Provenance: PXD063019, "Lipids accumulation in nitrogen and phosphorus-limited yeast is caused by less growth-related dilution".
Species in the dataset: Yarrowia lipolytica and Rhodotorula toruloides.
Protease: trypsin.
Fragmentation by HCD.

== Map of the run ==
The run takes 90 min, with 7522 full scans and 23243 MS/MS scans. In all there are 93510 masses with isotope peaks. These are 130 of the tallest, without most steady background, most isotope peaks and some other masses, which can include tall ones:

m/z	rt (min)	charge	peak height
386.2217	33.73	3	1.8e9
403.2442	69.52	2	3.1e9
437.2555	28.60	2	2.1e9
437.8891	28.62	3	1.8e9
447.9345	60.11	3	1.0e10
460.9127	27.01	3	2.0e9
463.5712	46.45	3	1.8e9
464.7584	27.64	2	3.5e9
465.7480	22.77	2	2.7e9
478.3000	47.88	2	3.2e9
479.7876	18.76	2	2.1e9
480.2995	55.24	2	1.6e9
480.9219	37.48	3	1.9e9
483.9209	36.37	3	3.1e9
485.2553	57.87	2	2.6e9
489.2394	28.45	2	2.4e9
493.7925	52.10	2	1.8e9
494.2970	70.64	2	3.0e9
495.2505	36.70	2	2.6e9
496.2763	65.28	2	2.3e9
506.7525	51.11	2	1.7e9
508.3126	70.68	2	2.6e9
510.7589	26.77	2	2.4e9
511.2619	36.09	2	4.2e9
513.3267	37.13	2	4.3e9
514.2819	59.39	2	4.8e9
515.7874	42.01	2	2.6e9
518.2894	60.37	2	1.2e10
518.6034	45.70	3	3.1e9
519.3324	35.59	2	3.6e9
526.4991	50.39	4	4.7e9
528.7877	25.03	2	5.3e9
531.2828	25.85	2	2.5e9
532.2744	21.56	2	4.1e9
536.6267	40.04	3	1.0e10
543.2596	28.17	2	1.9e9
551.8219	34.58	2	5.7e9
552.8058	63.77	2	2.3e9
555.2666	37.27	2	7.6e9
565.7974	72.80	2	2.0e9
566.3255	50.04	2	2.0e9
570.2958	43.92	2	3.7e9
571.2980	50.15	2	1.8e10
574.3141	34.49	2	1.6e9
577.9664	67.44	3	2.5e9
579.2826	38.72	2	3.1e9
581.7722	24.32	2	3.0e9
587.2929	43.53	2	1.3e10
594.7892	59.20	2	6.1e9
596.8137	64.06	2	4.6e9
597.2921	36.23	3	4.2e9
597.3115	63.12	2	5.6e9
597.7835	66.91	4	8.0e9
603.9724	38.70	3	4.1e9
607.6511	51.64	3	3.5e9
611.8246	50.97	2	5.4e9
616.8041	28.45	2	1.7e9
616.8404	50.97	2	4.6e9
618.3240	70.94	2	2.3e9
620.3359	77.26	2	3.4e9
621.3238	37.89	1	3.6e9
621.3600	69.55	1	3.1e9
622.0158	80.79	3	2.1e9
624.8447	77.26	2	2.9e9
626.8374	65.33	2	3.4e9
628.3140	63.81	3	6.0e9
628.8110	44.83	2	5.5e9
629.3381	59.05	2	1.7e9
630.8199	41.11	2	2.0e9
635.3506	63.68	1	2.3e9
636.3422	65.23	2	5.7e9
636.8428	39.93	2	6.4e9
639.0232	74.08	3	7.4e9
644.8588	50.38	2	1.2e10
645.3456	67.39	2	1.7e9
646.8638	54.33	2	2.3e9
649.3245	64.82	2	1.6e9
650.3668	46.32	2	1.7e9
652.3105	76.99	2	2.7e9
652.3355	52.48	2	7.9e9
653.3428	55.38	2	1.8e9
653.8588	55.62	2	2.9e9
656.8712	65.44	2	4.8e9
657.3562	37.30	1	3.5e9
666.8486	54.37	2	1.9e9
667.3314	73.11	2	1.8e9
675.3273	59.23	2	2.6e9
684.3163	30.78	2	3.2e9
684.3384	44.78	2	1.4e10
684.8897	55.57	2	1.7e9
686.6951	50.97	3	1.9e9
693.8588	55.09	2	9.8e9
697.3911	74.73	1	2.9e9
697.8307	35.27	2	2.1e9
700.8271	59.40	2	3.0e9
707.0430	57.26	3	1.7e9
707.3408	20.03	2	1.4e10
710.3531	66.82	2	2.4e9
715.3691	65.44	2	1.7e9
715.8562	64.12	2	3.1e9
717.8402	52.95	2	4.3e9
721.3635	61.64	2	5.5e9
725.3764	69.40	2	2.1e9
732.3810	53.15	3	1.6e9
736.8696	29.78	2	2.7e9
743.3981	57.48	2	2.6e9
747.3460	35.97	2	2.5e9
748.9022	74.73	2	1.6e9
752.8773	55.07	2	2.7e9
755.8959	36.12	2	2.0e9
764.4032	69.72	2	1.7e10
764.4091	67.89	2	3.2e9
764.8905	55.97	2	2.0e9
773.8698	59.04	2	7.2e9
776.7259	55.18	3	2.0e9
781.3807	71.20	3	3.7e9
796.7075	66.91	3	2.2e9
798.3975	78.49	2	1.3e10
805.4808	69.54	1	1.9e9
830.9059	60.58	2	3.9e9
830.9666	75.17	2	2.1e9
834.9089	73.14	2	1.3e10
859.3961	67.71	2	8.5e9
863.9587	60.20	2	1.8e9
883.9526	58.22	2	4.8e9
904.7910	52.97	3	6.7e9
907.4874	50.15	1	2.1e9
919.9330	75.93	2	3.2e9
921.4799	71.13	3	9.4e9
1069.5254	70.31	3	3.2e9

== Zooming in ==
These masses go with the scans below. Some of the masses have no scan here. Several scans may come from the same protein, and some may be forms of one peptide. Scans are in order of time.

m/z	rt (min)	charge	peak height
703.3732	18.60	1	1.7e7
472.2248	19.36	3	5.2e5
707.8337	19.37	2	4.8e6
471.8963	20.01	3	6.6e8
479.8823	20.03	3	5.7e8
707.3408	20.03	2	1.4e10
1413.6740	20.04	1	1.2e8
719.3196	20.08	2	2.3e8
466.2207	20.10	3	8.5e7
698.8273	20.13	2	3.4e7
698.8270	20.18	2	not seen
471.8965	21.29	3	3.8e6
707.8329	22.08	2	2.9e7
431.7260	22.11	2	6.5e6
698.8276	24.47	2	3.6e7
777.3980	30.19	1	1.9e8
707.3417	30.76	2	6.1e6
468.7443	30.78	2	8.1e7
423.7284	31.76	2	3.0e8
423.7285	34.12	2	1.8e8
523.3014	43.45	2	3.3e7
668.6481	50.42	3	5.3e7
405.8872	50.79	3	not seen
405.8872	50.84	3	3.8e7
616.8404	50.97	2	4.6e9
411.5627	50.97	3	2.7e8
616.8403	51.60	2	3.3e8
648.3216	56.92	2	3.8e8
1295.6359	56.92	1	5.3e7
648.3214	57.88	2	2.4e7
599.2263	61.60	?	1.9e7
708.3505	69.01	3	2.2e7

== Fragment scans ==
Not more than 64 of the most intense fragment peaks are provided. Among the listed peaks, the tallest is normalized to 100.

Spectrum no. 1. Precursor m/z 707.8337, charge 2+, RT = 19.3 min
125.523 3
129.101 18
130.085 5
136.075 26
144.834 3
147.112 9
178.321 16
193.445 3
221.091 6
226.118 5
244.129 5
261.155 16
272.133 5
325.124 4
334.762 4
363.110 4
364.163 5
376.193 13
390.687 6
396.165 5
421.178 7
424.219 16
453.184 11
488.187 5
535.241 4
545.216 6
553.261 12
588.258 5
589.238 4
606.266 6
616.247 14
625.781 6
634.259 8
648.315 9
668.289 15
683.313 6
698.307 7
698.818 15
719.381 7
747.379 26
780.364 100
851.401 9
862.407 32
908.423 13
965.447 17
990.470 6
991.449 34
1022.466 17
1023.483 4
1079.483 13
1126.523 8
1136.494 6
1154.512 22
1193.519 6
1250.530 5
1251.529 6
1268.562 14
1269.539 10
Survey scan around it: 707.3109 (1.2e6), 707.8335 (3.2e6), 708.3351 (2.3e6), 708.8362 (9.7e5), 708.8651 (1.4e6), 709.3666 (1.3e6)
Match: RAEQYVN[Deamidated]EYNK
Est. probability: 0.99
Protein: RHTO0S09e06502g1_1 (RHTO0S_09e06502g, A0A061BCB1)
Fragment assignments:
| m/z | ion |
|---|---|
| 129.101 | y1-H2O |
| 130.085 | y1-NH3 |
| 136.075 | Imm-Y |
| 147.112 | y1 |
| 244.129 | y2-NH3 |
| 261.155 | y2 |
| 424.219 | y3 |
| 553.261 | y4 |
| 625.781 | b10-H2O++ |
| 648.315 | b5 |
| 668.289 | y5 |
| 719.381 | a6 |
| 747.379 | b6 |
| 862.407 | b7 |
| 991.449 | b8 |
| 1126.523 | a9 |
| 1136.494 | b9-H2O |
| 1154.512 | b9 |
| 1250.530 | b10-H2O |
| 1251.529 | b10-NH3 |
| 1268.562 | b10 |

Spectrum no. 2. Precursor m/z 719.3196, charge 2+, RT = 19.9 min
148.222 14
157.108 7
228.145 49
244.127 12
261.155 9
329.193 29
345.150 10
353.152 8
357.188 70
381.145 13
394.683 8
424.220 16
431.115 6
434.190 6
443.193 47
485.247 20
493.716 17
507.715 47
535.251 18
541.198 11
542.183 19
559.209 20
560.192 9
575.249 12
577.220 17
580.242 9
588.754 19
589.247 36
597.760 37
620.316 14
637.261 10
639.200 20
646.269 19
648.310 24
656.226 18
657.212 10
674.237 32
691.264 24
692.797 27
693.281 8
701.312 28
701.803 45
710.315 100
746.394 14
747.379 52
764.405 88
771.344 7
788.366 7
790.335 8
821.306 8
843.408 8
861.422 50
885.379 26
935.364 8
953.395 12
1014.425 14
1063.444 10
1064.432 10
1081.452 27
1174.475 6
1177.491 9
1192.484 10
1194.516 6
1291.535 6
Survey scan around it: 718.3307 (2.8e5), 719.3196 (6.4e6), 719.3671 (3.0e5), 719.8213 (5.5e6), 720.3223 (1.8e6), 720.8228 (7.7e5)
Against scan 1, this peptide measures about 22.97 Da heavier. The peaks in common include that scan's b5, b6, y2 and y3. Shifted by that mass: that scan's b8 to 1014.425, b9 to 1177.491, b10 to 1291.535, y5 to 691.264.
Match: RAEQYVNEYNK with an aluminium ion in place of three protons (+23.958 Da) (unlocalised)
Est. probability: 0.90
Protein: RHTO0S09e06502g1_1 (RHTO0S_09e06502g, A0A061BCB1)
Fragment assignments:
| m/z | ion |
|---|---|
| 228.145 | b2 |
| 244.127 | y2-NH3 |
| 261.155 | y2 |
| 329.193 | a3 |
| 357.188 | b3 |
| 424.220 | y3 |
| 431.115 | internal NE[Cation:Al]Y |
| 485.247 | b4 |
| 507.715 | b8++ |
| 559.209 | y4-H2O |
| 560.192 | y4-NH3 |
| 577.220 | y4 |
| 580.242 | b9-H2O++ |
| 589.247 | b9++ |
| 620.316 | a5 |
| 637.261 | b10-H2O++ |
| 646.269 | b10++ |
| 648.310 | b5 |
| 674.237 | y5-NH3 |
| 691.264 | y5 |
| 710.315 | parent-H2O++ |
| 747.379 | b6 |
| 790.335 | y6 |
| 843.408 | b7-H2O |
| 861.422 | b7 |
| 953.395 | y7 |
| 1014.425 | b8 |
| 1063.444 | y8-H2O |
| 1064.432 | y8-NH3 |
| 1081.452 | y8 |
| 1177.491 | b9 |
| 1192.484 | y9-H2O |
| 1291.535 | b10 |

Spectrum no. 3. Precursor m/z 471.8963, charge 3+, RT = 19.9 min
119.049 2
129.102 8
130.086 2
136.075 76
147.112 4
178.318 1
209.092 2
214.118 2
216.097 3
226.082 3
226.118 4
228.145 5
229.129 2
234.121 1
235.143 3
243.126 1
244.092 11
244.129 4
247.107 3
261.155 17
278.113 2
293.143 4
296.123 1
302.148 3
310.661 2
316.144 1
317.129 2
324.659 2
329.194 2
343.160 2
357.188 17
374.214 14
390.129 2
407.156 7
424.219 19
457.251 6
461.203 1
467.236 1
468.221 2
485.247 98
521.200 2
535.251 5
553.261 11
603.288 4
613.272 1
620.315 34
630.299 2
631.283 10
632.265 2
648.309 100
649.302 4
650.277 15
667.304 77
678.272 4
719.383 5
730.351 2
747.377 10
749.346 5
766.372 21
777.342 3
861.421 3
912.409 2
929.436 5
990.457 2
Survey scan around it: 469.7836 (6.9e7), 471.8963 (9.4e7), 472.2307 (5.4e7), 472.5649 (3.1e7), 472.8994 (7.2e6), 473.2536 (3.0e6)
Relative to scan 1, this peptide measures about 0.99 Da lighter. Recurring here: scan 1's b5, b6, y1, y2, y3 and y4. Shifted by that mass: that scan's b7 to 861.421, b8 to 990.457, y5 to 667.304.
Match: RAEQYVNEYNK
Est. probability: 0.99
Protein: RHTO0S09e06502g1_1 (RHTO0S_09e06502g, A0A061BCB1)
Fragment assignments:
| m/z | ion |
|---|---|
| 129.102 | y1-H2O |
| 130.086 | y1-NH3 |
| 136.075 | Imm-Y |
| 147.112 | y1 |
| 214.118 | internal VN |
| 216.097 | internal NE-CO |
| 226.082 | internal NE-H2O |
| 228.145 | b2 |
| 234.121 | b4-H2O++ |
| 243.126 | b4++ |
| 244.092 | internal NE |
| 244.129 | y2-NH3 |
| 261.155 | y2 |
| 278.113 | internal YN |
| 316.144 | b5-NH3++ |
| 324.659 | b5++ |
| 329.194 | a3 |
| 343.160 | internal VNE |
| 357.188 | b3 |
| 407.156 | internal NEY |
| 424.219 | y3 |
| 457.251 | a4 |
| 467.236 | b4-H2O |
| 468.221 | b4-NH3 |
| 485.247 | b4 |
| 521.200 | internal NEYN |
| 535.251 | y4-H2O |
| 553.261 | y4 |
| 620.315 | a5 |
| 630.299 | b5-H2O |
| 631.283 | b5-NH3 |
| 648.309 | b5 |
| 650.277 | y5-NH3 |
| 667.304 | y5 |
| 719.383 | a6 |
| 730.351 | b6-NH3 |
| 747.377 | b6 |
| 749.346 | y6-NH3 |
| 766.372 | y6 |
| 861.421 | b7 |
| 912.409 | y7-NH3 |
| 929.436 | y7 |
| 990.457 | b8 |

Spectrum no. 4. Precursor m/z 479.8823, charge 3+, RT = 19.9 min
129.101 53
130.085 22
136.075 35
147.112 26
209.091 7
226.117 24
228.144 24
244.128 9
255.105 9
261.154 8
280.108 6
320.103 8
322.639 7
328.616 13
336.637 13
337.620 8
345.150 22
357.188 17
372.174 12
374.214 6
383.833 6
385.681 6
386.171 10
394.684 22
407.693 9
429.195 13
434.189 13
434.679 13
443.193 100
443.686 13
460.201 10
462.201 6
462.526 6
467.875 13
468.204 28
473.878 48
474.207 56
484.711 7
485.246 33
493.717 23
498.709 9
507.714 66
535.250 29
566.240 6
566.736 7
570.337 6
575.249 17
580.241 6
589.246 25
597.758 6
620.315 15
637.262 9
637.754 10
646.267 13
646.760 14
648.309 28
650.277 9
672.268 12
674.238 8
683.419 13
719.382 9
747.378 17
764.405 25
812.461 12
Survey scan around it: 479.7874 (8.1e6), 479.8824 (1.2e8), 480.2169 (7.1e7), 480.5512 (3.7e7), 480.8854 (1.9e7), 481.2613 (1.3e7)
Same neutral mass as scan 2, at another charge and at about the same time. A modification may sit on another residue here, which would move the fragments between the two sites. Shared peaks include scan 2's b2, b8++, b9++, b10++ and y2.
Match: RAEQYVNEYNK and an aluminium ion in place of three protons (+23.958 Da), position not fixed by the fragments
Est. probability: 0.90
Protein: RHTO0S09e06502g1_1 (RHTO0S_09e06502g, A0A061BCB1)
Fragment assignments:
| m/z | ion |
|---|---|
| 129.101 | y1-H2O |
| 130.085 | y1-NH3 |
| 136.075 | Imm-Y |
| 147.112 | y1 |
| 228.144 | b2 |
| 244.128 | y2-NH3 |
| 255.105 | b4++ |
| 261.154 | y2 |
| 336.637 | b5++ |
| 386.171 | b6++ |
| 434.189 | b7-H2O++ |
| 434.679 | b7-NH3++ |
| 443.193 | b7++ |
| 473.878 | parent-H2O+++ |
| 474.207 | parent-NH3+++ |
| 498.709 | b8-H2O++ |
| 507.714 | b8++ |
| 535.250 | y4-H2O |
| 580.241 | b9-H2O++ |
| 589.246 | b9++ |
| 637.262 | b10-H2O++ |
| 637.754 | b10-NH3++ |
| 646.267 | b10++ |
| 650.277 | y5-NH3 |
| 672.268 | b5 |

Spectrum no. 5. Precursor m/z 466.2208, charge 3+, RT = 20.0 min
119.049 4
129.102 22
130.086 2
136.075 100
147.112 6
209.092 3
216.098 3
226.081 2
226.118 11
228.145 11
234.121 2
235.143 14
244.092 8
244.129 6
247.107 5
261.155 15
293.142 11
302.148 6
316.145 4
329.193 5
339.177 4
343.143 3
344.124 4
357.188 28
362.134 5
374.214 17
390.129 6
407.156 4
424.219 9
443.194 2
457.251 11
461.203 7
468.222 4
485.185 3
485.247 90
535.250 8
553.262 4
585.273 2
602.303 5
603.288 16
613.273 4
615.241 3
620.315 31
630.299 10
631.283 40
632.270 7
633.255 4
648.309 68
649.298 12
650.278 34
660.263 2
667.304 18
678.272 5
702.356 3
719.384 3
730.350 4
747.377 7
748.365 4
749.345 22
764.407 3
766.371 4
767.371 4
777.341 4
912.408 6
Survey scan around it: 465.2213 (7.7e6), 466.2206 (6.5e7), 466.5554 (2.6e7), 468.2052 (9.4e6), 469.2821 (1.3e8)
Against scan 3, this peptide measures about 17.03 Da lighter. The peaks in common include that scan's b3, b4, b5, b6, y1, y2, y3 and y4. Shifted by that mass: that scan's y5 to 650.278, y6 to 749.345, y7 to 912.408.
Match: RAEQYVN[Ammonia-loss]EYNK
Est. probability: 0.70
Protein: RHTO0S09e06502g1_1 (RHTO0S_09e06502g, A0A061BCB1), if the peptide is right
Fragment assignments:
| m/z | ion |
|---|---|
| 129.102 | y1-H2O |
| 130.086 | y1-NH3 |
| 136.075 | Imm-Y |
| 147.112 | y1 |
| 228.145 | b2 |
| 234.121 | b4-H2O++ |
| 244.129 | y2-NH3 |
| 261.155 | y2 |
| 316.145 | b5-NH3++ |
| 329.193 | a3 |
| 339.177 | b3-H2O |
| 357.188 | b3 |
| 390.129 | internal N[Ammonia-loss]EY |
| 407.156 | internal EYN |
| 424.219 | y3 |
| 457.251 | a4 |
| 468.222 | b4-NH3 |
| 485.247 | b4 |
| 535.250 | y4-H2O |
| 553.262 | y4 |
| 620.315 | a5 |
| 630.299 | b5-H2O |
| 631.283 | b5-NH3 |
| 632.270 | y5-H2O |
| 633.255 | y5-NH3 |
| 648.309 | b5 |
| 650.278 | y5 |
| 719.384 | a6 |
| 730.350 | b6-NH3 |
| 747.377 | b6 |
| 749.345 | y6 |
| 912.408 | y7 |

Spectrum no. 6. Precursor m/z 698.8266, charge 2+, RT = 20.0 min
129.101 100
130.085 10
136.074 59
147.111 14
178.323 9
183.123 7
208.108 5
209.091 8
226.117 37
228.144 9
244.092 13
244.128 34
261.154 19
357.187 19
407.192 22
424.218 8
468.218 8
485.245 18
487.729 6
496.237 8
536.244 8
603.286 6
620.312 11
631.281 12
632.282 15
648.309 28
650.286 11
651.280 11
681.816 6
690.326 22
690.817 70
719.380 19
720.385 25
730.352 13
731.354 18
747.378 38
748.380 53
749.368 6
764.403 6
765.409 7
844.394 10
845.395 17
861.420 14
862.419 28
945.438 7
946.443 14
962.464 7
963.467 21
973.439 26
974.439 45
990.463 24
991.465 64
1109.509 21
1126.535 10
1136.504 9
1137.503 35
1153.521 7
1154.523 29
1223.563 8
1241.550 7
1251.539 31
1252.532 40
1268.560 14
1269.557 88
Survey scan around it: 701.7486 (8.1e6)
Against scan 3, the neutral mass is about 17.03 Da lighter. The peaks in common include that scan's b2, b3, b4, b5, b6, b7, b8 and y1. Moved by the same mass: that scan's y2 to 244.128, y3 to 407.192, y5 to 650.286.
Match: RAEQYVNEYN[Ammonia-loss]K
Est. probability: 0.70
Protein: RHTO0S09e06502g1_1 (RHTO0S_09e06502g, A0A061BCB1), if the peptide is right
Fragment assignments:
| m/z | ion |
|---|---|
| 129.101 | y1-H2O |
| 130.085 | y1-NH3 |
| 136.074 | Imm-Y |
| 147.111 | y1 |
| 226.117 | y2-H2O |
| 228.144 | b2 |
| 244.128 | y2 |
| 357.187 | b3 |
| 407.192 | y3 |
| 468.218 | b4-NH3 |
| 485.245 | b4 |
| 620.312 | a5 |
| 631.281 | b5-NH3 |
| 648.309 | b5 |
| 650.286 | y5 |
| 719.380 | a6 |
| 730.352 | b6-NH3 |
| 747.378 | b6 |
| 844.394 | b7-NH3 |
| 861.420 | b7 |
| 962.464 | a8 |
| 973.439 | b8-NH3 |
| 990.463 | b8 |
| 1136.504 | b9-NH3 |
| 1153.521 | b9 |

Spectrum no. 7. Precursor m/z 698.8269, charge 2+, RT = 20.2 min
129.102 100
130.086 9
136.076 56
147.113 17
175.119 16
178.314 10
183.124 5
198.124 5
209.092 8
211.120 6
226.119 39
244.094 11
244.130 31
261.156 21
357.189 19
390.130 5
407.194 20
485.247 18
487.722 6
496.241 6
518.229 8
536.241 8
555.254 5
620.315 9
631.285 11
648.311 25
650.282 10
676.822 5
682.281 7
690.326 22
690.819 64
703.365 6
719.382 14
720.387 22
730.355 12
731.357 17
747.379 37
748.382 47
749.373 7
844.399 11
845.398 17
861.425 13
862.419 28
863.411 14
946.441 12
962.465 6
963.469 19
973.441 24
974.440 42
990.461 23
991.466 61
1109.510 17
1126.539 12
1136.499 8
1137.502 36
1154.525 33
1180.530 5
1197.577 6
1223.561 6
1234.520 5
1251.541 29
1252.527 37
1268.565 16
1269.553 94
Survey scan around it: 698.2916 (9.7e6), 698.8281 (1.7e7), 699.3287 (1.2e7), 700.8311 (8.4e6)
Match: RAEQYVNEYN[Ammonia-loss]K
Est. probability: 0.50
Protein: RHTO0S09e06502g1_1 (RHTO0S_09e06502g, A0A061BCB1), if the peptide is right
Fragment assignments:
| m/z | ion |
|---|---|
| 129.102 | y1-H2O |
| 130.086 | y1-NH3 |
| 136.076 | Imm-Y |
| 147.113 | y1 |
| 211.120 | b2-NH3 |
| 226.119 | y2-H2O |
| 244.130 | y2 |
| 357.189 | b3 |
| 390.130 | internal EYN[Ammonia-loss] |
| 407.194 | y3 |
| 485.247 | b4 |
| 518.229 | y4-H2O |
| 536.241 | y4 |
| 620.315 | a5 |
| 631.285 | b5-NH3 |
| 648.311 | b5 |
| 650.282 | y5 |
| 719.382 | a6 |
| 730.355 | b6-NH3 |
| 747.379 | b6 |
| 844.399 | b7-NH3 |
| 861.425 | b7 |
| 973.441 | b8-NH3 |
| 990.461 | b8 |
| 1136.499 | b9-NH3 |

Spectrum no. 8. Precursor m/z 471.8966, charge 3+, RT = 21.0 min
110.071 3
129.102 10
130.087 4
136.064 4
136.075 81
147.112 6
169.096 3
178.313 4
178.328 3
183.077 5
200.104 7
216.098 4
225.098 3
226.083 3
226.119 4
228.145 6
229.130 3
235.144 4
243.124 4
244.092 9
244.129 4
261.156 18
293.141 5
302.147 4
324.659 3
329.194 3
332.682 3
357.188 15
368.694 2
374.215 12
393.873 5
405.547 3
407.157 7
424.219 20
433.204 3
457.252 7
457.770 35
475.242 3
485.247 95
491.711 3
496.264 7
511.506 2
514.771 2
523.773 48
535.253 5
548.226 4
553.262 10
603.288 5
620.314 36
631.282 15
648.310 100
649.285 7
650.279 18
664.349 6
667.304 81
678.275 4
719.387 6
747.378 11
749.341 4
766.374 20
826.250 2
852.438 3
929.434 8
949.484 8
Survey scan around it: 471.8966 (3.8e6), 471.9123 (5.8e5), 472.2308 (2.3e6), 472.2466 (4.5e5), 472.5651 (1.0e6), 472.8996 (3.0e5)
Same precursor as scan 3. The peaks in common include that scan's b6, y1, y2, y3, y4, y5, y6 and y7.
Match: RAEQYVNEYNK
Est. probability: 0.99
Protein: RHTO0S09e06502g1_1 (RHTO0S_09e06502g, A0A061BCB1)
Fragment assignments:
| m/z | ion |
|---|---|
| 129.102 | y1-H2O |
| 130.087 | y1-NH3 |
| 136.075 | Imm-Y |
| 147.112 | y1 |
| 216.098 | internal NE-CO |
| 226.083 | internal NE-H2O |
| 228.145 | b2 |
| 243.124 | b4++ |
| 244.092 | internal NE |
| 244.129 | y2-NH3 |
| 261.156 | y2 |
| 324.659 | b5++ |
| 329.194 | a3 |
| 357.188 | b3 |
| 407.157 | internal NEY |
| 424.219 | y3 |
| 457.252 | a4 |
| 485.247 | b4 |
| 535.253 | y4-H2O |
| 553.262 | y4 |
| 620.314 | a5 |
| 631.282 | b5-NH3 |
| 648.310 | b5 |
| 650.279 | y5-NH3 |
| 667.304 | y5 |
| 719.387 | a6 |
| 747.378 | b6 |
| 749.341 | y6-NH3 |
| 766.374 | y6 |
| 929.434 | y7 |

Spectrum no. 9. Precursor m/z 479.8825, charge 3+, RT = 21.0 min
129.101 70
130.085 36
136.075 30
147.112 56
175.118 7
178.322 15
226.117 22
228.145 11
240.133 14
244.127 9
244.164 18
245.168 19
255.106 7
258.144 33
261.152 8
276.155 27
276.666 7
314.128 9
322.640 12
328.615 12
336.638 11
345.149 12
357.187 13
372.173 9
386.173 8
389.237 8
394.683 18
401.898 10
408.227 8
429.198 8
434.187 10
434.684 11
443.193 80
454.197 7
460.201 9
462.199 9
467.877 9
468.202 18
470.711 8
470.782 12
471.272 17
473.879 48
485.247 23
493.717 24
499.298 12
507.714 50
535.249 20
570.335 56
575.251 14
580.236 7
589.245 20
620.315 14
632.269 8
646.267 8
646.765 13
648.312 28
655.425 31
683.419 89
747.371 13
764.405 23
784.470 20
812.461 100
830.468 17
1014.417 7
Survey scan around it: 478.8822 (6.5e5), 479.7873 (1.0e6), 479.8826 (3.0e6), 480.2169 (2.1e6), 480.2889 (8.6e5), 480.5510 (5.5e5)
Same precursor as scan 4. The peaks in common include scan 4's b5++, b6++, b7++, b8++, b9++, b10++, y1 and y2.
Match: RAEQYVNEYNK + an aluminium ion in place of three protons (+23.958 Da) (site open)
Est. probability: 0.90
Protein: RHTO0S09e06502g1_1 (RHTO0S_09e06502g, A0A061BCB1)
Fragment assignments:
| m/z | ion |
|---|---|
| 129.101 | y1-H2O |
| 130.085 | y1-NH3 |
| 136.075 | Imm-Y |
| 147.112 | y1 |
| 228.145 | b2 |
| 244.127 | y2-NH3 |
| 255.106 | b4++ |
| 261.152 | y2 |
| 336.638 | b5++ |
| 386.173 | b6++ |
| 434.187 | b7-H2O++ |
| 434.684 | b7-NH3++ |
| 443.193 | b7++ |
| 473.879 | parent-H2O+++ |
| 507.714 | b8++ |
| 535.249 | y4-H2O |
| 580.236 | b9-H2O++ |
| 589.245 | b9++ |
| 632.269 | y10-H2O++ |
| 646.267 | b10++ |
| 646.765 | b10++ M+1 |
| 1014.417 | b8 |

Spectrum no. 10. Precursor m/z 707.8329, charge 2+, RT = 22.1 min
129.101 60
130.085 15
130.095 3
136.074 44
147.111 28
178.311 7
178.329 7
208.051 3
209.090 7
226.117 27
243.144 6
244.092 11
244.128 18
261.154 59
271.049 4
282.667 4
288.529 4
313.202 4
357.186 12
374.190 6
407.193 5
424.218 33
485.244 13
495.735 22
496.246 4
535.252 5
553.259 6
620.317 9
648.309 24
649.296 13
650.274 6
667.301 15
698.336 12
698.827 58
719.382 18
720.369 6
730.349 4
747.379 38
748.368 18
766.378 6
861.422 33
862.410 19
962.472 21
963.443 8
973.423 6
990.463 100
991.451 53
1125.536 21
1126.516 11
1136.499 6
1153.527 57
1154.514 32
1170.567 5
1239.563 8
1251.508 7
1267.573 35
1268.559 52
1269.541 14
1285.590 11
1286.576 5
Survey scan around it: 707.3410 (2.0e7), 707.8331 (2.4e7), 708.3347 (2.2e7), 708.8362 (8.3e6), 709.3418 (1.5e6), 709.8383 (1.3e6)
Match: RAEQYVNEYNK isolated at M+1
Est. probability: 0.75
Lower-ranked matches: RAEQ[Deamidated]YVNEYNK 0.05
A deamidated peptide is hard to tell from a heavier isotope of the unmodified one.
Protein: RHTO0S09e06502g1_1 (RHTO0S_09e06502g, A0A061BCB1), if the peptide is right
Fragment assignments, taking the likeliest candidate:
| m/z | ion |
|---|---|
| 129.101 | y1-H2O |
| 130.085 | y1-NH3 |
| 136.074 | Imm-Y |
| 147.111 | y1 |
| 243.144 | y2-H2O |
| 244.092 | internal NE |
| 244.128 | y2-NH3 |
| 261.154 | y2 |
| 357.186 | b3 |
| 374.190 | b6++ |
| 407.193 | y3-NH3 |
| 424.218 | y3 |
| 485.244 | b4 |
| 495.735 | b8++ |
| 535.252 | y4-H2O |
| 553.259 | y4 |
| 620.317 | a5 |
| 648.309 | b5 |
| 649.296 | y5-H2O |
| 650.274 | y5-NH3 |
| 667.301 | y5 |
| 698.336 | parent-H2O++ |
| 698.827 | parent-NH3++ |
| 719.382 | a6 |
| 730.349 | b6-NH3 |
| 747.379 | b6 |
| 748.368 | y6-H2O |
| 766.378 | y6 |
| 861.422 | b7 |
| 962.472 | a8 |
| 973.423 | b8-NH3 |
| 990.463 | b8 |
| 1125.536 | a9 |
| 1136.499 | b9-NH3 |
| 1153.527 | b9 |
| 1239.563 | y10-H2O |
| 1267.573 | b10 |

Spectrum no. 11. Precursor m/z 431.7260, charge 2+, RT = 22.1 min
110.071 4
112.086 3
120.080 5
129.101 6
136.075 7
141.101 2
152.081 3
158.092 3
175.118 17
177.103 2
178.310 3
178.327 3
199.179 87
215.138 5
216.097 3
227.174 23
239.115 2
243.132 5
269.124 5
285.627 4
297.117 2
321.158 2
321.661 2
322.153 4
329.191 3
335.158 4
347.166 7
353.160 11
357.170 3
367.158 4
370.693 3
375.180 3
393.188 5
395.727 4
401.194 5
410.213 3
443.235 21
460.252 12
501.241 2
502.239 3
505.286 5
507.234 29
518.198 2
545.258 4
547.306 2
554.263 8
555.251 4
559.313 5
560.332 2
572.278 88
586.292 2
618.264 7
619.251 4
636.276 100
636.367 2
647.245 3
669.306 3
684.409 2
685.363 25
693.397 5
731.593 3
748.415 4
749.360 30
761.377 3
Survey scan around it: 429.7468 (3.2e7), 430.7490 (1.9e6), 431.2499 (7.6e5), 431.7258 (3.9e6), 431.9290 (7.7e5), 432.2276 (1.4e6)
Match: LLENAM[Oxidation]R
Est. probability: 0.75
Lower-ranked matches: ILENAM[Oxidation]R 0.20
Leucine and isoleucine cannot be told apart here.
Protein: Uridylate kinase (FGENESH: predicted gene_3.385, A0A0K3CB05)
Fragment assignments, taking the likeliest candidate:
| m/z | ion |
|---|---|
| 112.086 | Imm-R-NH3 |
| 158.092 | y1-NH3 |
| 175.118 | y1 |
| 199.179 | a2 |
| 215.138 | internal LE-CO |
| 227.174 | b2 |
| 243.132 | internal LE |
| 322.153 | y2 |
| 329.191 | y3-CH4SO |
| 375.180 | y6++ |
| 393.188 | y3 |
| 443.235 | y4-CH4SO |
| 507.234 | y4 |
| 572.278 | y5-CH4SO |
| 618.264 | y5-H2O |
| 619.251 | y5-NH3 |
| 636.276 | y5 |
| 685.363 | y6-CH4SO |
| 749.360 | y6 |

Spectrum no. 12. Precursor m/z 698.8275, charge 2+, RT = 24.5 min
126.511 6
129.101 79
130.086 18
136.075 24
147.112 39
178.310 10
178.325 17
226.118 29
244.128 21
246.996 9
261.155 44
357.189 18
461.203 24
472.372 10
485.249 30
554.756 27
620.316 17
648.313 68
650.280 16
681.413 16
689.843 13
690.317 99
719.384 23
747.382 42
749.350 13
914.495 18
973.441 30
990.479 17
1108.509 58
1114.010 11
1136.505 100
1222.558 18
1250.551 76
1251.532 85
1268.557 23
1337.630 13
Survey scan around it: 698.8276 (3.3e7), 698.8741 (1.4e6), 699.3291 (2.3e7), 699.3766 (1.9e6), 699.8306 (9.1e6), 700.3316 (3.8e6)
Relative to scan 3, this peptide measures about 17.03 Da lighter. Recurring here: scan 3's b3, b4, b5, b6, y1 and y2. Shifted by that mass: that scan's b8 to 973.441, y5 to 650.280, y6 to 749.350.
Match: RAEQYVN[Ammonia-loss]EYNK
Est. probability: 0.70
Protein: RHTO0S09e06502g1_1 (RHTO0S_09e06502g, A0A061BCB1), if the peptide is right
Fragment assignments:
| m/z | ion |
|---|---|
| 129.101 | y1-H2O |
| 130.086 | y1-NH3 |
| 136.075 | Imm-Y |
| 147.112 | y1 |
| 244.128 | y2-NH3 |
| 261.155 | y2 |
| 357.189 | b3 |
| 485.249 | b4 |
| 620.316 | a5 |
| 648.313 | b5 |
| 650.280 | y5 |
| 690.317 | parent-NH3++ |
| 719.384 | a6 |
| 747.382 | b6 |
| 749.350 | y6 |
| 973.441 | b8 |
| 1108.509 | a9 |
| 1136.505 | b9 |
| 1222.558 | a10 |
| 1250.551 | b10 |

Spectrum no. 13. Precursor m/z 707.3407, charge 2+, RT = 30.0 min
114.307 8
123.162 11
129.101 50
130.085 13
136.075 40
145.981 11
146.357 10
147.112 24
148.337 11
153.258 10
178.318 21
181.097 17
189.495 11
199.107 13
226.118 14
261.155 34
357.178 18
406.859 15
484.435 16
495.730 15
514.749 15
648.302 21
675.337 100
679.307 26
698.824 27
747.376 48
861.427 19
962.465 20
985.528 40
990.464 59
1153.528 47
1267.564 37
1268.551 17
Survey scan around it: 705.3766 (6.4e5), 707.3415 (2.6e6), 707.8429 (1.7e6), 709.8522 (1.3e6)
The same neutral mass as scan 3, at another charge, but 10 min later. The peaks in common include that scan's b5, b6, b7, b8, y1 and y2.
Match: RAEQYVNEYNK
Est. probability: 0.99
Protein: RHTO0S09e06502g1_1 (RHTO0S_09e06502g, A0A061BCB1)
Fragment assignments:
| m/z | ion |
|---|---|
| 129.101 | y1-H2O |
| 130.085 | y1-NH3 |
| 136.075 | Imm-Y |
| 147.112 | y1 |
| 261.155 | y2 |
| 495.730 | b8++ |
| 648.302 | b5 |
| 698.824 | parent-NH3++ |
| 747.376 | b6 |
| 861.427 | b7 |
| 962.465 | a8 |
| 990.464 | b8 |
| 1153.528 | b9 |
| 1267.564 | b10 |

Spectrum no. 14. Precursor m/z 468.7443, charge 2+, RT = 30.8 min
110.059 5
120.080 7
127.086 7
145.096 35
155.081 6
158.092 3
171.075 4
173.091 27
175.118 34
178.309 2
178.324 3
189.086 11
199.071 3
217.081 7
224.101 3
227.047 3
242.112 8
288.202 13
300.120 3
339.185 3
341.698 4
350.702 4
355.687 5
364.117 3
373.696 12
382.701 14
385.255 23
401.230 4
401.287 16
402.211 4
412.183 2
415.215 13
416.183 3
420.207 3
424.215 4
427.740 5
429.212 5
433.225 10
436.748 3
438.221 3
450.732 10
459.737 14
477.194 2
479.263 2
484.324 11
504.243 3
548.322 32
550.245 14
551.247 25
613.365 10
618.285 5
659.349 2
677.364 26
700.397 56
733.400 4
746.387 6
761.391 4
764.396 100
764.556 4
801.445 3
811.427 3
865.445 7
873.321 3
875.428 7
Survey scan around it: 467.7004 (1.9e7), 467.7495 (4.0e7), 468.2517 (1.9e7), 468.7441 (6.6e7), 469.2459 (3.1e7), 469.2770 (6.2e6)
Match: ATSEM[Oxidation]LLR
Est. probability: 0.99
Protein: RHTO0S09e06502g1_1 (RHTO0S_09e06502g, A0A061BCB1)
Fragment assignments:
| m/z | ion |
|---|---|
| 145.096 | a2 |
| 155.081 | b2-H2O |
| 158.092 | y1-NH3 |
| 171.075 | internal TS-H2O |
| 173.091 | b2 |
| 175.118 | y1 |
| 189.086 | internal TS |
| 199.071 | internal SE-H2O |
| 217.081 | internal SE |
| 242.112 | b3-H2O |
| 288.202 | y2 |
| 339.185 | y5++ |
| 350.702 | y6-CH4SO++ |
| 364.117 | internal SEM[Oxidation] |
| 373.696 | y6-H2O++ |
| 382.701 | y6++ |
| 401.287 | y3 |
| 433.225 | y7++ |
| 436.748 | parent-CH4SO++ |
| 459.737 | parent-H2O++ |
| 484.324 | y4-CH4SO |
| 548.322 | y4 |
| 613.365 | y5-CH4SO |
| 659.349 | y5-H2O |
| 677.364 | y5 |
| 700.397 | y6-CH4SO |
| 746.387 | y6-H2O |
| 764.396 | y6 |
| 801.445 | y7-CH4SO |
| 865.445 | y7 |

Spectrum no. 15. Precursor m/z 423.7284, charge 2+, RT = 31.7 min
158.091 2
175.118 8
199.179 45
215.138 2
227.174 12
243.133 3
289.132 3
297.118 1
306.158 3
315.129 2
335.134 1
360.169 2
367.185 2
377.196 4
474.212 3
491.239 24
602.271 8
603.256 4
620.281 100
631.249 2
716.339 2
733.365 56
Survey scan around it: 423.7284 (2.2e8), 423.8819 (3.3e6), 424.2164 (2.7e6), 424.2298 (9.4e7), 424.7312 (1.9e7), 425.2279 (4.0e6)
Match: LLENAMR
Est. probability: 0.75
Lower-ranked matches: ILENAMR 0.20
Leucine and isoleucine cannot be told apart here.
Protein: Uridylate kinase (FGENESH: predicted gene_3.385, A0A0K3CB05)
Fragment assignments, taking the likeliest candidate:
| m/z | ion |
|---|---|
| 158.091 | y1-NH3 |
| 175.118 | y1 |
| 199.179 | a2 |
| 215.138 | internal LE-CO |
| 227.174 | b2 |
| 243.133 | internal LE |
| 289.132 | y2-NH3 |
| 297.118 | internal ENA-H2O |
| 306.158 | y2 |
| 315.129 | internal ENA |
| 360.169 | y3-NH3 |
| 367.185 | y6++ |
| 377.196 | y3 |
| 474.212 | y4-NH3 |
| 491.239 | y4 |
| 602.271 | y5-H2O |
| 603.256 | y5-NH3 |
| 620.281 | y5 |
| 716.339 | y6-NH3 |
| 733.365 | y6 |

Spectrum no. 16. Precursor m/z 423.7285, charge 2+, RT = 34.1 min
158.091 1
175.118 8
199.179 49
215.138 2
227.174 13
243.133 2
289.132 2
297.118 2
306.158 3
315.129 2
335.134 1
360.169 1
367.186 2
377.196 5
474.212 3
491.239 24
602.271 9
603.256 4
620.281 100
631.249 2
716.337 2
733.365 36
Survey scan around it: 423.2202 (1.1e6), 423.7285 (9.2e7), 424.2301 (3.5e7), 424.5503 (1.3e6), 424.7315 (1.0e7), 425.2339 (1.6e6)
Match: LLENAMR
Est. probability: 0.75
Lower-ranked matches: ILENAMR 0.20
Leucine and isoleucine cannot be told apart here.
Protein: Uridylate kinase (FGENESH: predicted gene_3.385, A0A0K3CB05)
Fragment assignments, taking the likeliest candidate:
| m/z | ion |
|---|---|
| 158.091 | y1-NH3 |
| 175.118 | y1 |
| 199.179 | a2 |
| 215.138 | internal LE-CO |
| 227.174 | b2 |
| 243.133 | internal LE |
| 289.132 | y2-NH3 |
| 297.118 | internal ENA-H2O |
| 306.158 | y2 |
| 315.129 | internal ENA |
| 360.169 | y3-NH3 |
| 367.186 | y6++ |
| 377.196 | y3 |
| 474.212 | y4-NH3 |
| 491.239 | y4 |
| 602.271 | y5-H2O |
| 603.256 | y5-NH3 |
| 620.281 | y5 |
| 716.337 | y6-NH3 |
| 733.365 | y6 |

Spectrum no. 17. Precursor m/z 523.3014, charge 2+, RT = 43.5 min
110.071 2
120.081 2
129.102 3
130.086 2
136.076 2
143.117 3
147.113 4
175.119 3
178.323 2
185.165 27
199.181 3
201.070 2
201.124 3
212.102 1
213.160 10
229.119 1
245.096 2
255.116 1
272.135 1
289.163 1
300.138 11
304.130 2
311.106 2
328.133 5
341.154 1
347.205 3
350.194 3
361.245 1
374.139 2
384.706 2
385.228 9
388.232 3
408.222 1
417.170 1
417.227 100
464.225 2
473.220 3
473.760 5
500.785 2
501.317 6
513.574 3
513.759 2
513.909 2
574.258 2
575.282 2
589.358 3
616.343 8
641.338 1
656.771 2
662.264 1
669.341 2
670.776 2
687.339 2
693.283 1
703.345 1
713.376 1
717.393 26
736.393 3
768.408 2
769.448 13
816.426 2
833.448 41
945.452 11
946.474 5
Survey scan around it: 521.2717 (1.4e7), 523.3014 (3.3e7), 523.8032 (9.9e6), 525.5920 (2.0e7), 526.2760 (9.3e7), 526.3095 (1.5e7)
Match: IVPM[Oxidation]EVTIK
Est. probability: 0.95
Protein: Uridylate kinase (FGENESH: predicted gene_3.385, A0A0K3CB05)
Fragment assignments:
| m/z | ion |
|---|---|
| 129.102 | y1-H2O |
| 130.086 | y1-NH3 |
| 147.113 | y1 |
| 185.165 | a2 |
| 201.124 | internal VT |
| 213.160 | b2 |
| 229.119 | internal EV |
| 245.096 | internal PM[Oxidation] |
| 361.245 | y3 |
| 374.139 | internal PM[Oxidation]E |
| 385.228 | y7-CH4SO++ |
| 408.222 | y7-H2O++ |
| 417.227 | y7++ |
| 574.258 | internal PM[Oxidation]EVT |
| 589.358 | y5 |
| 687.339 | internal PM[Oxidation]EVTI |
| 736.393 | y6 |
| 768.408 | b7-H2O |
| 769.448 | y7-CH4SO |
| 816.426 | y7-NH3 |
| 833.448 | y7 |
Another precursor seems to contribute: VC[Nethylmaleimide]TDLVNR [z=2] - y1 175.119, y2 289.163, b2 328.133, y3 388.232, y4 501.317, y5 616.343, y6 717.393, y7 945.452

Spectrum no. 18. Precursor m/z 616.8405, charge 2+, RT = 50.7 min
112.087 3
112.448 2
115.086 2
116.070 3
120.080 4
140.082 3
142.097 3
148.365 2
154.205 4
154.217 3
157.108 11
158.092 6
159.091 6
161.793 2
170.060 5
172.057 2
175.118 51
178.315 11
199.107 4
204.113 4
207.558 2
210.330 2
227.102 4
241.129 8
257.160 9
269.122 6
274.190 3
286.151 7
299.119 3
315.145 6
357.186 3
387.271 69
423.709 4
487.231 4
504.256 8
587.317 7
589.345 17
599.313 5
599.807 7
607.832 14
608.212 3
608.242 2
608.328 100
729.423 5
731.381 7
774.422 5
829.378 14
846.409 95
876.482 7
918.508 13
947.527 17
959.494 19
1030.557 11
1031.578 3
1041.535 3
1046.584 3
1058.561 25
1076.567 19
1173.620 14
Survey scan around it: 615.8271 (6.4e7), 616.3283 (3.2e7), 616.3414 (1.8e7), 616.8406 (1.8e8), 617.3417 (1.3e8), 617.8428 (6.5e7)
Match: REAFINDLVR
Est. probability: 0.99
Protein: RHTO0S09e06502g1_1 (RHTO0S_09e06502g, A0A061BCB1)
Fragment assignments:
| m/z | ion |
|---|---|
| 112.087 | Imm-R-NH3 |
| 120.080 | Imm-F |
| 157.108 | y1-H2O |
| 158.092 | y1-NH3 |
| 175.118 | y1 |
| 257.160 | y2-NH3 |
| 269.122 | b2-NH3 |
| 274.190 | y2 |
| 286.151 | b2 |
| 357.186 | b3 |
| 387.271 | y3 |
| 423.709 | b7++ |
| 487.231 | b4-NH3 |
| 504.256 | b4 |
| 599.313 | y5-NH3 |
| 607.832 | parent-H2O++ |
| 608.328 | parent-NH3++ |
| 729.423 | y6 |
| 731.381 | b6 |
| 829.378 | b7-NH3 |
| 846.409 | b7 |
| 947.527 | y8 |
| 959.494 | b8 |
| 1041.535 | b9-NH3 |
| 1058.561 | b9 |
| 1076.567 | y9 |

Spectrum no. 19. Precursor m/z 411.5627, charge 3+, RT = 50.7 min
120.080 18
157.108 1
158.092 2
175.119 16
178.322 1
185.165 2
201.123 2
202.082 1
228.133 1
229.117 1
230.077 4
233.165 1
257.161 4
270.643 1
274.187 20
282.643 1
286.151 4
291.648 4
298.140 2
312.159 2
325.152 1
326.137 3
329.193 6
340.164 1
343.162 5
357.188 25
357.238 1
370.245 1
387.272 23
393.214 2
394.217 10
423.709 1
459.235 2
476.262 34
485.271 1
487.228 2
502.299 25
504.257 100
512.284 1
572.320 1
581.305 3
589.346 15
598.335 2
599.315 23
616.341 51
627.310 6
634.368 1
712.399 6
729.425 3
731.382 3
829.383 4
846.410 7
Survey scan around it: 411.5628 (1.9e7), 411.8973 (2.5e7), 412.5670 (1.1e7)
The same neutral mass as scan 18, at another charge and at about the same time. The peaks in common include that scan's b4, b6, b7, b7++, y1, y2, y3 and y6.
Match: REAFINDLVR
Est. probability: 0.99
Protein: RHTO0S09e06502g1_1 (RHTO0S_09e06502g, A0A061BCB1)
Fragment assignments:
| m/z | ion |
|---|---|
| 120.080 | Imm-F |
| 157.108 | y1-H2O |
| 158.092 | y1-NH3 |
| 175.119 | y1 |
| 201.123 | internal DL-CO |
| 202.082 | internal ND-CO |
| 228.133 | internal IN |
| 229.117 | internal DL |
| 230.077 | internal ND |
| 257.161 | y2-NH3 |
| 274.187 | y2 |
| 286.151 | b2 |
| 329.193 | a3 |
| 340.164 | b3-NH3 |
| 343.162 | internal IND |
| 357.188 | b3 |
| 370.245 | y3-NH3 |
| 387.272 | y3 |
| 423.709 | b7++ |
| 476.262 | a4 |
| 485.271 | y4-NH3 |
| 487.228 | b4-NH3 |
| 502.299 | y4 |
| 504.257 | b4 |
| 598.335 | y5-H2O |
| 599.315 | y5-NH3 |
| 616.341 | y5 |
| 712.399 | y6-NH3 |
| 729.425 | y6 |
| 731.382 | b6 |
| 829.383 | b7-NH3 |
| 846.410 | b7 |

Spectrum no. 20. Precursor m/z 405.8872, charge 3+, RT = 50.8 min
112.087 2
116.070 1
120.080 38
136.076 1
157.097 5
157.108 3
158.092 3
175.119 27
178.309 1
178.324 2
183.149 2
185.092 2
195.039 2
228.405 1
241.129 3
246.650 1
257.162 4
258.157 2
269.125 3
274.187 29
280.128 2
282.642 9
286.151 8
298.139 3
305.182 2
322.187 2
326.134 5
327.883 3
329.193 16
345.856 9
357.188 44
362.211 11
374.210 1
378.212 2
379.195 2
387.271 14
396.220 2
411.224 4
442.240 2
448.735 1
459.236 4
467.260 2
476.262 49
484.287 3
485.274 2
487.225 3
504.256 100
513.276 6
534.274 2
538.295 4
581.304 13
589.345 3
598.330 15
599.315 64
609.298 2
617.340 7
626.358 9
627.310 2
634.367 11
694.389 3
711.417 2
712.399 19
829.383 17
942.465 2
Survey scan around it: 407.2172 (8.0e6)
Relative to scan 19, the neutral mass is about 17.03 Da lighter. Shared peaks include scan 19's b2, b3, b4, y1, y2 and y3. Moved by the same mass: that scan's b7 to 829.383, y5 to 599.315, y6 to 712.399.
Match: REAFIN[Ammonia-loss]DLVR
Est. probability: 0.70
Protein: RHTO0S09e06502g1_1 (RHTO0S_09e06502g, A0A061BCB1), if the peptide is right
Fragment assignments:
| m/z | ion |
|---|---|
| 112.087 | Imm-R-NH3 |
| 120.080 | Imm-F |
| 157.108 | y1-H2O |
| 158.092 | y1-NH3 |
| 175.119 | y1 |
| 257.162 | y2-NH3 |
| 258.157 | a2 |
| 269.125 | b2-NH3 |
| 274.187 | y2 |
| 286.151 | b2 |
| 326.134 | internal IN[Ammonia-loss]D |
| 329.193 | a3 |
| 357.188 | b3 |
| 387.271 | y3 |
| 476.262 | a4 |
| 484.287 | y4-H2O |
| 485.274 | y4-NH3 |
| 487.225 | b4-NH3 |
| 504.256 | b4 |
| 581.304 | y5-H2O |
| 589.345 | a5 |
| 599.315 | y5 |
| 617.340 | b5 |
| 694.389 | y6-H2O |
| 712.399 | y6 |
| 829.383 | b7 |
| 942.465 | b8 |

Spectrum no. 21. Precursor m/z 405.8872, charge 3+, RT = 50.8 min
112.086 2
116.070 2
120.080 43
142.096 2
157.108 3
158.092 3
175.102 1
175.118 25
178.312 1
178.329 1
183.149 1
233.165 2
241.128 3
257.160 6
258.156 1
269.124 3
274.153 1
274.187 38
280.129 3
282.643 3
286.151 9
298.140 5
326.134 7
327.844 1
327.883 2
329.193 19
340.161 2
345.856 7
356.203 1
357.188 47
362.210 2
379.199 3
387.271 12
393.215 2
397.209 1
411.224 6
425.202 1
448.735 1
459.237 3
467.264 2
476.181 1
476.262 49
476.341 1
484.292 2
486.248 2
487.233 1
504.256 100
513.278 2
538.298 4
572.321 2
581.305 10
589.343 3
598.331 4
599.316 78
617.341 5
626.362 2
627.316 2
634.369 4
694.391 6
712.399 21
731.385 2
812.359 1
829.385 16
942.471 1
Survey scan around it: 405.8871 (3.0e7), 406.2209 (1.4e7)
Compared with scan 19, this peptide measures about 17.03 Da lighter. Shared peaks include scan 19's b2, b3, b4, y1, y2 and y3. Moved by the same mass: that scan's b7 to 829.385, y5 to 599.316, y6 to 712.399.
Match: REAFIN[Ammonia-loss]DLVR
Est. probability: 0.55
Protein: RHTO0S09e06502g1_1 (RHTO0S_09e06502g, A0A061BCB1), if the peptide is right
Fragment assignments:
| m/z | ion |
|---|---|
| 112.086 | Imm-R-NH3 |
| 120.080 | Imm-F |
| 157.108 | y1-H2O |
| 158.092 | y1-NH3 |
| 175.118 | y1 |
| 257.160 | y2-NH3 |
| 258.156 | a2 |
| 269.124 | b2-NH3 |
| 274.187 | y2 |
| 286.151 | b2 |
| 326.134 | internal IN[Ammonia-loss]D |
| 329.193 | a3 |
| 340.161 | b3-NH3 |
| 357.188 | b3 |
| 387.271 | y3 |
| 425.202 | internal N[Ammonia-loss]DLV |
| 476.262 | a4 |
| 484.292 | y4-H2O |
| 486.248 | b4-H2O |
| 487.233 | b4-NH3 |
| 504.256 | b4 |
| 581.305 | y5-H2O |
| 589.343 | a5 |
| 599.316 | y5 |
| 617.341 | b5 |
| 694.391 | y6-H2O |
| 712.399 | y6 |
| 812.359 | b7-NH3 |
| 829.385 | b7 |
| 942.471 | b8 |

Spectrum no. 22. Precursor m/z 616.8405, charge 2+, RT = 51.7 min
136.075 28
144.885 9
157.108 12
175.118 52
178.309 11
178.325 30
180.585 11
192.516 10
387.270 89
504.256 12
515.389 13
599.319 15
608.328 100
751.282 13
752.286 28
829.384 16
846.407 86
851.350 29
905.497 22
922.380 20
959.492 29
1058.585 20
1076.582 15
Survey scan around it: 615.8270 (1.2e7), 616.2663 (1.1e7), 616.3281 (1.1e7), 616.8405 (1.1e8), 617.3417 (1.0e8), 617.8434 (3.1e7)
Same precursor as scan 18. Recurring here: that scan's b4, b7, b8, y1, y3 and y9.
Match: REAFINDLVR
Est. probability: 0.99
Protein: RHTO0S09e06502g1_1 (RHTO0S_09e06502g, A0A061BCB1)
Fragment assignments:
| m/z | ion |
|---|---|
| 157.108 | y1-H2O |
| 175.118 | y1 |
| 387.270 | y3 |
| 504.256 | b4 |
| 608.328 | parent-NH3++ |
| 829.384 | b7-NH3 |
| 846.407 | b7 |
| 959.492 | b8 |
| 1076.582 | y9 |

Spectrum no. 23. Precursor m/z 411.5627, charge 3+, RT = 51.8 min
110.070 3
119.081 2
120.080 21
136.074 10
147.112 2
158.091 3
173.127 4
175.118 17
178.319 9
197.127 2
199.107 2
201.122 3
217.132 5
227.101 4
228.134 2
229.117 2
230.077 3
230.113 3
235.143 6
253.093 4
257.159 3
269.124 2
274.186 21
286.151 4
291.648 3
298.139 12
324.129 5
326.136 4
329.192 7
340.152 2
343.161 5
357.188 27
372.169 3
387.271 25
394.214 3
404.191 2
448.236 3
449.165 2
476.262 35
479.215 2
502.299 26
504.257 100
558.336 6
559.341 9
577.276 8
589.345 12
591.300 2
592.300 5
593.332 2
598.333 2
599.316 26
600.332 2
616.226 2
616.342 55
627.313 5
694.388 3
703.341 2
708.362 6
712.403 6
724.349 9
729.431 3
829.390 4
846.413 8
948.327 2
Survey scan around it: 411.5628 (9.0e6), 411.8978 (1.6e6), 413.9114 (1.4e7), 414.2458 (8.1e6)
Same precursor as scan 19. Shared peaks include that scan's b4, b7, y1, y2, y3, y4, y5 and y6.
Match: REAFINDLVR
Est. probability: 0.99
Protein: RHTO0S09e06502g1_1 (RHTO0S_09e06502g, A0A061BCB1)
Fragment assignments:
| m/z | ion |
|---|---|
| 120.080 | Imm-F |
| 158.091 | y1-NH3 |
| 175.118 | y1 |
| 201.122 | internal DL-CO |
| 228.134 | internal IN |
| 229.117 | internal DL |
| 230.077 | internal ND |
| 257.159 | y2-NH3 |
| 269.124 | b2-NH3 |
| 274.186 | y2 |
| 286.151 | b2 |
| 329.192 | a3 |
| 343.161 | internal IND |
| 357.188 | b3 |
| 387.271 | y3 |
| 476.262 | a4 |
| 502.299 | y4 |
| 504.257 | b4 |
| 598.333 | y5-H2O |
| 599.316 | y5-NH3 |
| 616.342 | y5 |
| 712.403 | y6-NH3 |
| 729.431 | y6 |
| 829.390 | b7-NH3 |
| 846.413 | b7 |

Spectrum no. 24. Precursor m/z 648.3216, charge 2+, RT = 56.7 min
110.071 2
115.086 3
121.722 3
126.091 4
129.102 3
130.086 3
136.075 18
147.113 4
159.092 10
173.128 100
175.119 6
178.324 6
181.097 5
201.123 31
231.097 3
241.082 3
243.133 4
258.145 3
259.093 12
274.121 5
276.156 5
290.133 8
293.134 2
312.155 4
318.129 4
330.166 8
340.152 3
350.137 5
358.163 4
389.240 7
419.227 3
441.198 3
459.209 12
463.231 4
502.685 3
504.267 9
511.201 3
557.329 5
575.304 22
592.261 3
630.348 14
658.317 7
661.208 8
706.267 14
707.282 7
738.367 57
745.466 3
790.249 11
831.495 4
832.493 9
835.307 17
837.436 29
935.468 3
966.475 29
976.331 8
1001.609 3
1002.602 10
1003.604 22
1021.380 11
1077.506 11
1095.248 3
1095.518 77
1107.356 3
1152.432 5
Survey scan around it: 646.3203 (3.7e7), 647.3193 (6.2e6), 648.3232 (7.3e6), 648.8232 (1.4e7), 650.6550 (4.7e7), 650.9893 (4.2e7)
Match: SIEEVYADIEK
Est. probability: 0.99
Protein: Uridylate kinase (FGENESH: predicted gene_3.385, A0A0K3CB05)
Fragment assignments:
| m/z | ion |
|---|---|
| 129.102 | y1-H2O |
| 130.086 | y1-NH3 |
| 136.075 | Imm-Y |
| 147.113 | y1 |
| 173.128 | a2 |
| 201.123 | b2 |
| 231.097 | internal EE-CO |
| 241.082 | internal EE-H2O |
| 243.133 | internal IE |
| 258.145 | y2-H2O |
| 259.093 | internal EE |
| 276.156 | y2 |
| 312.155 | b3-H2O |
| 330.166 | b3 |
| 340.152 | internal EEV-H2O |
| 350.137 | internal YAD |
| 358.163 | internal EEV |
| 389.240 | y3 |
| 441.198 | b4-H2O |
| 459.209 | b4 |
| 504.267 | y4 |
| 575.304 | y5 |
| 738.367 | y6 |
| 837.436 | y7 |
| 966.475 | y8 |
| 1077.506 | y9-H2O |
| 1095.518 | y9 |

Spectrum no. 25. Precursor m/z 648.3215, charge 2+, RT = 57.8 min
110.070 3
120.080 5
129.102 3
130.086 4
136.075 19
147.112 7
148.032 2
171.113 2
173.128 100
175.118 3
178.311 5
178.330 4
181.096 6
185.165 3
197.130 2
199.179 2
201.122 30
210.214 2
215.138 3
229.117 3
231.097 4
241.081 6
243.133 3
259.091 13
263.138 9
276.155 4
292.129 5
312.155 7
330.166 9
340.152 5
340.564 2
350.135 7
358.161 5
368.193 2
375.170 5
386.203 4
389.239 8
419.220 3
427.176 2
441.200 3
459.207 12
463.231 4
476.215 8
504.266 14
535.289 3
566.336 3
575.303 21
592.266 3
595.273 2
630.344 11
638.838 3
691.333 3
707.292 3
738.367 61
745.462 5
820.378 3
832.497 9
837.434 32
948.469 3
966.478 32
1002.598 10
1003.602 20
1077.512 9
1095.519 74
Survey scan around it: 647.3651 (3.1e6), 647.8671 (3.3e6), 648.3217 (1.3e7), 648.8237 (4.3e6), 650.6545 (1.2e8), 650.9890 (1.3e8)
The same precursor as scan 24. Shared peaks include scan 24's y2, y3, y4, y5, y6, y7, y8 and y9.
Match: SIEEVYADIEK
Est. probability: 0.99
Protein: Uridylate kinase (FGENESH: predicted gene_3.385, A0A0K3CB05)
Fragment assignments:
| m/z | ion |
|---|---|
| 129.102 | y1-H2O |
| 130.086 | y1-NH3 |
| 136.075 | Imm-Y |
| 147.112 | y1 |
| 173.128 | a2 |
| 201.122 | b2 |
| 215.138 | internal IE-CO |
| 229.117 | internal EV |
| 231.097 | internal EE-CO |
| 241.081 | internal EE-H2O |
| 243.133 | internal IE |
| 259.091 | internal EE |
| 263.138 | internal VY |
| 276.155 | y2 |
| 312.155 | b3-H2O |
| 330.166 | b3 |
| 340.152 | internal EEV-H2O |
| 350.135 | internal YAD |
| 358.161 | internal EEV |
| 389.239 | y3 |
| 419.220 | y7++ |
| 441.200 | b4-H2O |
| 459.207 | b4 |
| 504.266 | y4 |
| 575.303 | y5 |
| 738.367 | y6 |
| 837.434 | y7 |
| 948.469 | y8-H2O |
| 966.478 | y8 |
| 1077.512 | y9-H2O |
| 1095.519 | y9 |

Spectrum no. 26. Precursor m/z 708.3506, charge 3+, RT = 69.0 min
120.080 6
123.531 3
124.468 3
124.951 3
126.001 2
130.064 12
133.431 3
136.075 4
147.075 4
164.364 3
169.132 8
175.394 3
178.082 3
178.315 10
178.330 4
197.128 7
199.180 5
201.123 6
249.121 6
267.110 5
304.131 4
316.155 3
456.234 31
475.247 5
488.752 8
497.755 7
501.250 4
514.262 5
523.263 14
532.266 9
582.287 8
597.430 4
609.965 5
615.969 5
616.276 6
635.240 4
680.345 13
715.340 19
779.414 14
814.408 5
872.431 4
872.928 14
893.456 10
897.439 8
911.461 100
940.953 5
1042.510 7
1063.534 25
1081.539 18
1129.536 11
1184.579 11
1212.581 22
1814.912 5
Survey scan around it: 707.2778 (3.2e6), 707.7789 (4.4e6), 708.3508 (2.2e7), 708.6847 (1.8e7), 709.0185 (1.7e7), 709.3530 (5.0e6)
Match: RFQTFVNTSMPVVDYYR
Est. probability: 0.99
Protein: Uridylate kinase (FGENESH: predicted gene_3.385, A0A0K3CB05)
Fragment assignments:
| m/z | ion |
|---|---|
| 120.080 | Imm-F |
| 136.075 | Imm-Y |
| 169.132 | internal PV-CO |
| 197.128 | internal PV |
| 249.121 | internal TF |
| 456.234 | y7++ |
| 488.752 | b8-H2O++ |
| 497.755 | b8++ |
| 501.250 | y3 |
| 532.266 | b9-H2O++ |
| 616.276 | y4 |
| 680.345 | b5 |
| 715.340 | y5 |
| 779.414 | b6 |
| 814.408 | y6 |
| 893.456 | b7 |
| 911.461 | y7 |
| 1042.510 | y8 |
| 1063.534 | b9-H2O |
| 1081.539 | b9 |
| 1129.536 | y9 |
| 1184.579 | a10 |
| 1212.581 | b10 |

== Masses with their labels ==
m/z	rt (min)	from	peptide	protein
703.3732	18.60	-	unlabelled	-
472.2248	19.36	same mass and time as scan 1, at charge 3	RAEQYVN[Deamidated]EYNK	RHTO0S09e06502g1_1 (A0A061BCB1)
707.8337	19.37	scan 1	RAEQYVN[Deamidated]EYNK	RHTO0S09e06502g1_1 (A0A061BCB1)
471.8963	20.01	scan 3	RAEQYVNEYNK	RHTO0S09e06502g1_1 (A0A061BCB1)
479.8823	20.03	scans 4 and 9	RAEQYVNEYNK and an aluminium ion in place of three protons (+23.958 Da), position not fixed by the fragments	RHTO0S09e06502g1_1 (A0A061BCB1)
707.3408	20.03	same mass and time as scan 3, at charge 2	RAEQYVNEYNK	RHTO0S09e06502g1_1 (A0A061BCB1)
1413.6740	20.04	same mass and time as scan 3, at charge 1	RAEQYVNEYNK	RHTO0S09e06502g1_1 (A0A061BCB1)
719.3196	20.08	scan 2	RAEQYVNEYNK, carrying an aluminium ion in place of three protons (+23.958 Da) at an undetermined site	RHTO0S09e06502g1_1 (A0A061BCB1)
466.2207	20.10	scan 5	RAEQYVN[Ammonia-loss]EYNK (uncertain)	RHTO0S09e06502g1_1 (A0A061BCB1), if the peptide is right
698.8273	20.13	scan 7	RAEQYVNEYN[Ammonia-loss]K (only a guess)	RHTO0S09e06502g1_1 (A0A061BCB1), if the peptide is right
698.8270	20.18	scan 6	RAEQYVNEYN[Ammonia-loss]K (uncertain)	RHTO0S09e06502g1_1 (A0A061BCB1), if the peptide is right
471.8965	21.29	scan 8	RAEQYVNEYNK	RHTO0S09e06502g1_1 (A0A061BCB1)
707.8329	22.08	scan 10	RAEQYVNEYNK isolated at M+1 (uncertain)	RHTO0S09e06502g1_1 (A0A061BCB1), if the peptide is right
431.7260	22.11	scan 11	LLENAM[Oxidation]R (I or L uncertain)	Uridylate kinase (A0A0K3CB05)
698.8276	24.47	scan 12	RAEQYVN[Ammonia-loss]EYNK (uncertain)	RHTO0S09e06502g1_1 (A0A061BCB1), if the peptide is right
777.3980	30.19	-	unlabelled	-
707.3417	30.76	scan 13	RAEQYVNEYNK	RHTO0S09e06502g1_1 (A0A061BCB1)
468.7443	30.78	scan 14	ATSEM[Oxidation]LLR	RHTO0S09e06502g1_1 (A0A061BCB1)
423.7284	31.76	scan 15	LLENAMR (I or L uncertain)	Uridylate kinase (A0A0K3CB05)
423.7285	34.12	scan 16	LLENAMR (I or L uncertain)	Uridylate kinase (A0A0K3CB05)
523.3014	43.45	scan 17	IVPM[Oxidation]EVTIK	Uridylate kinase (A0A0K3CB05)
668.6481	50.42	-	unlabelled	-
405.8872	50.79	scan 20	REAFIN[Ammonia-loss]DLVR (uncertain)	RHTO0S09e06502g1_1 (A0A061BCB1), if the peptide is right
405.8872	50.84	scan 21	REAFIN[Ammonia-loss]DLVR (uncertain)	RHTO0S09e06502g1_1 (A0A061BCB1), if the peptide is right
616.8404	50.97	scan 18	REAFINDLVR	RHTO0S09e06502g1_1 (A0A061BCB1)
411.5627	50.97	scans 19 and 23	REAFINDLVR	RHTO0S09e06502g1_1 (A0A061BCB1)
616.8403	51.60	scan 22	REAFINDLVR	RHTO0S09e06502g1_1 (A0A061BCB1)
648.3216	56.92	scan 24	SIEEVYADIEK	Uridylate kinase (A0A0K3CB05)
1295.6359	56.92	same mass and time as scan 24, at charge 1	SIEEVYADIEK	Uridylate kinase (A0A0K3CB05)
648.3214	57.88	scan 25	SIEEVYADIEK	Uridylate kinase (A0A0K3CB05)
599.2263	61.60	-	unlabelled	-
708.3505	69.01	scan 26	RFQTFVNTSMPVVDYYR	Uridylate kinase (A0A0K3CB05)

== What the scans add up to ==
- Scans 1, 2, 3, 4, 8, 9, 13, 14, 18, 19, 22 and 23: 3 peptides of RHTO0S09e06502g1_1 (RHTO0S_09e06502g, A0A061BCB1). These scans cover residues 47-57, 122-129 and 231-240 of its 243 residues. Scans 5, 6, 7, 10, 12, 20 and 21 may belong here too.
- Scans 11, 15, 16, 17, 24, 25 and 26: 4 peptides of Uridylate kinase (FGENESH: predicted gene_3.385, A0A0K3CB05). These scans cover residues 86-101, 187-203 and 216-226 of its 234 residues.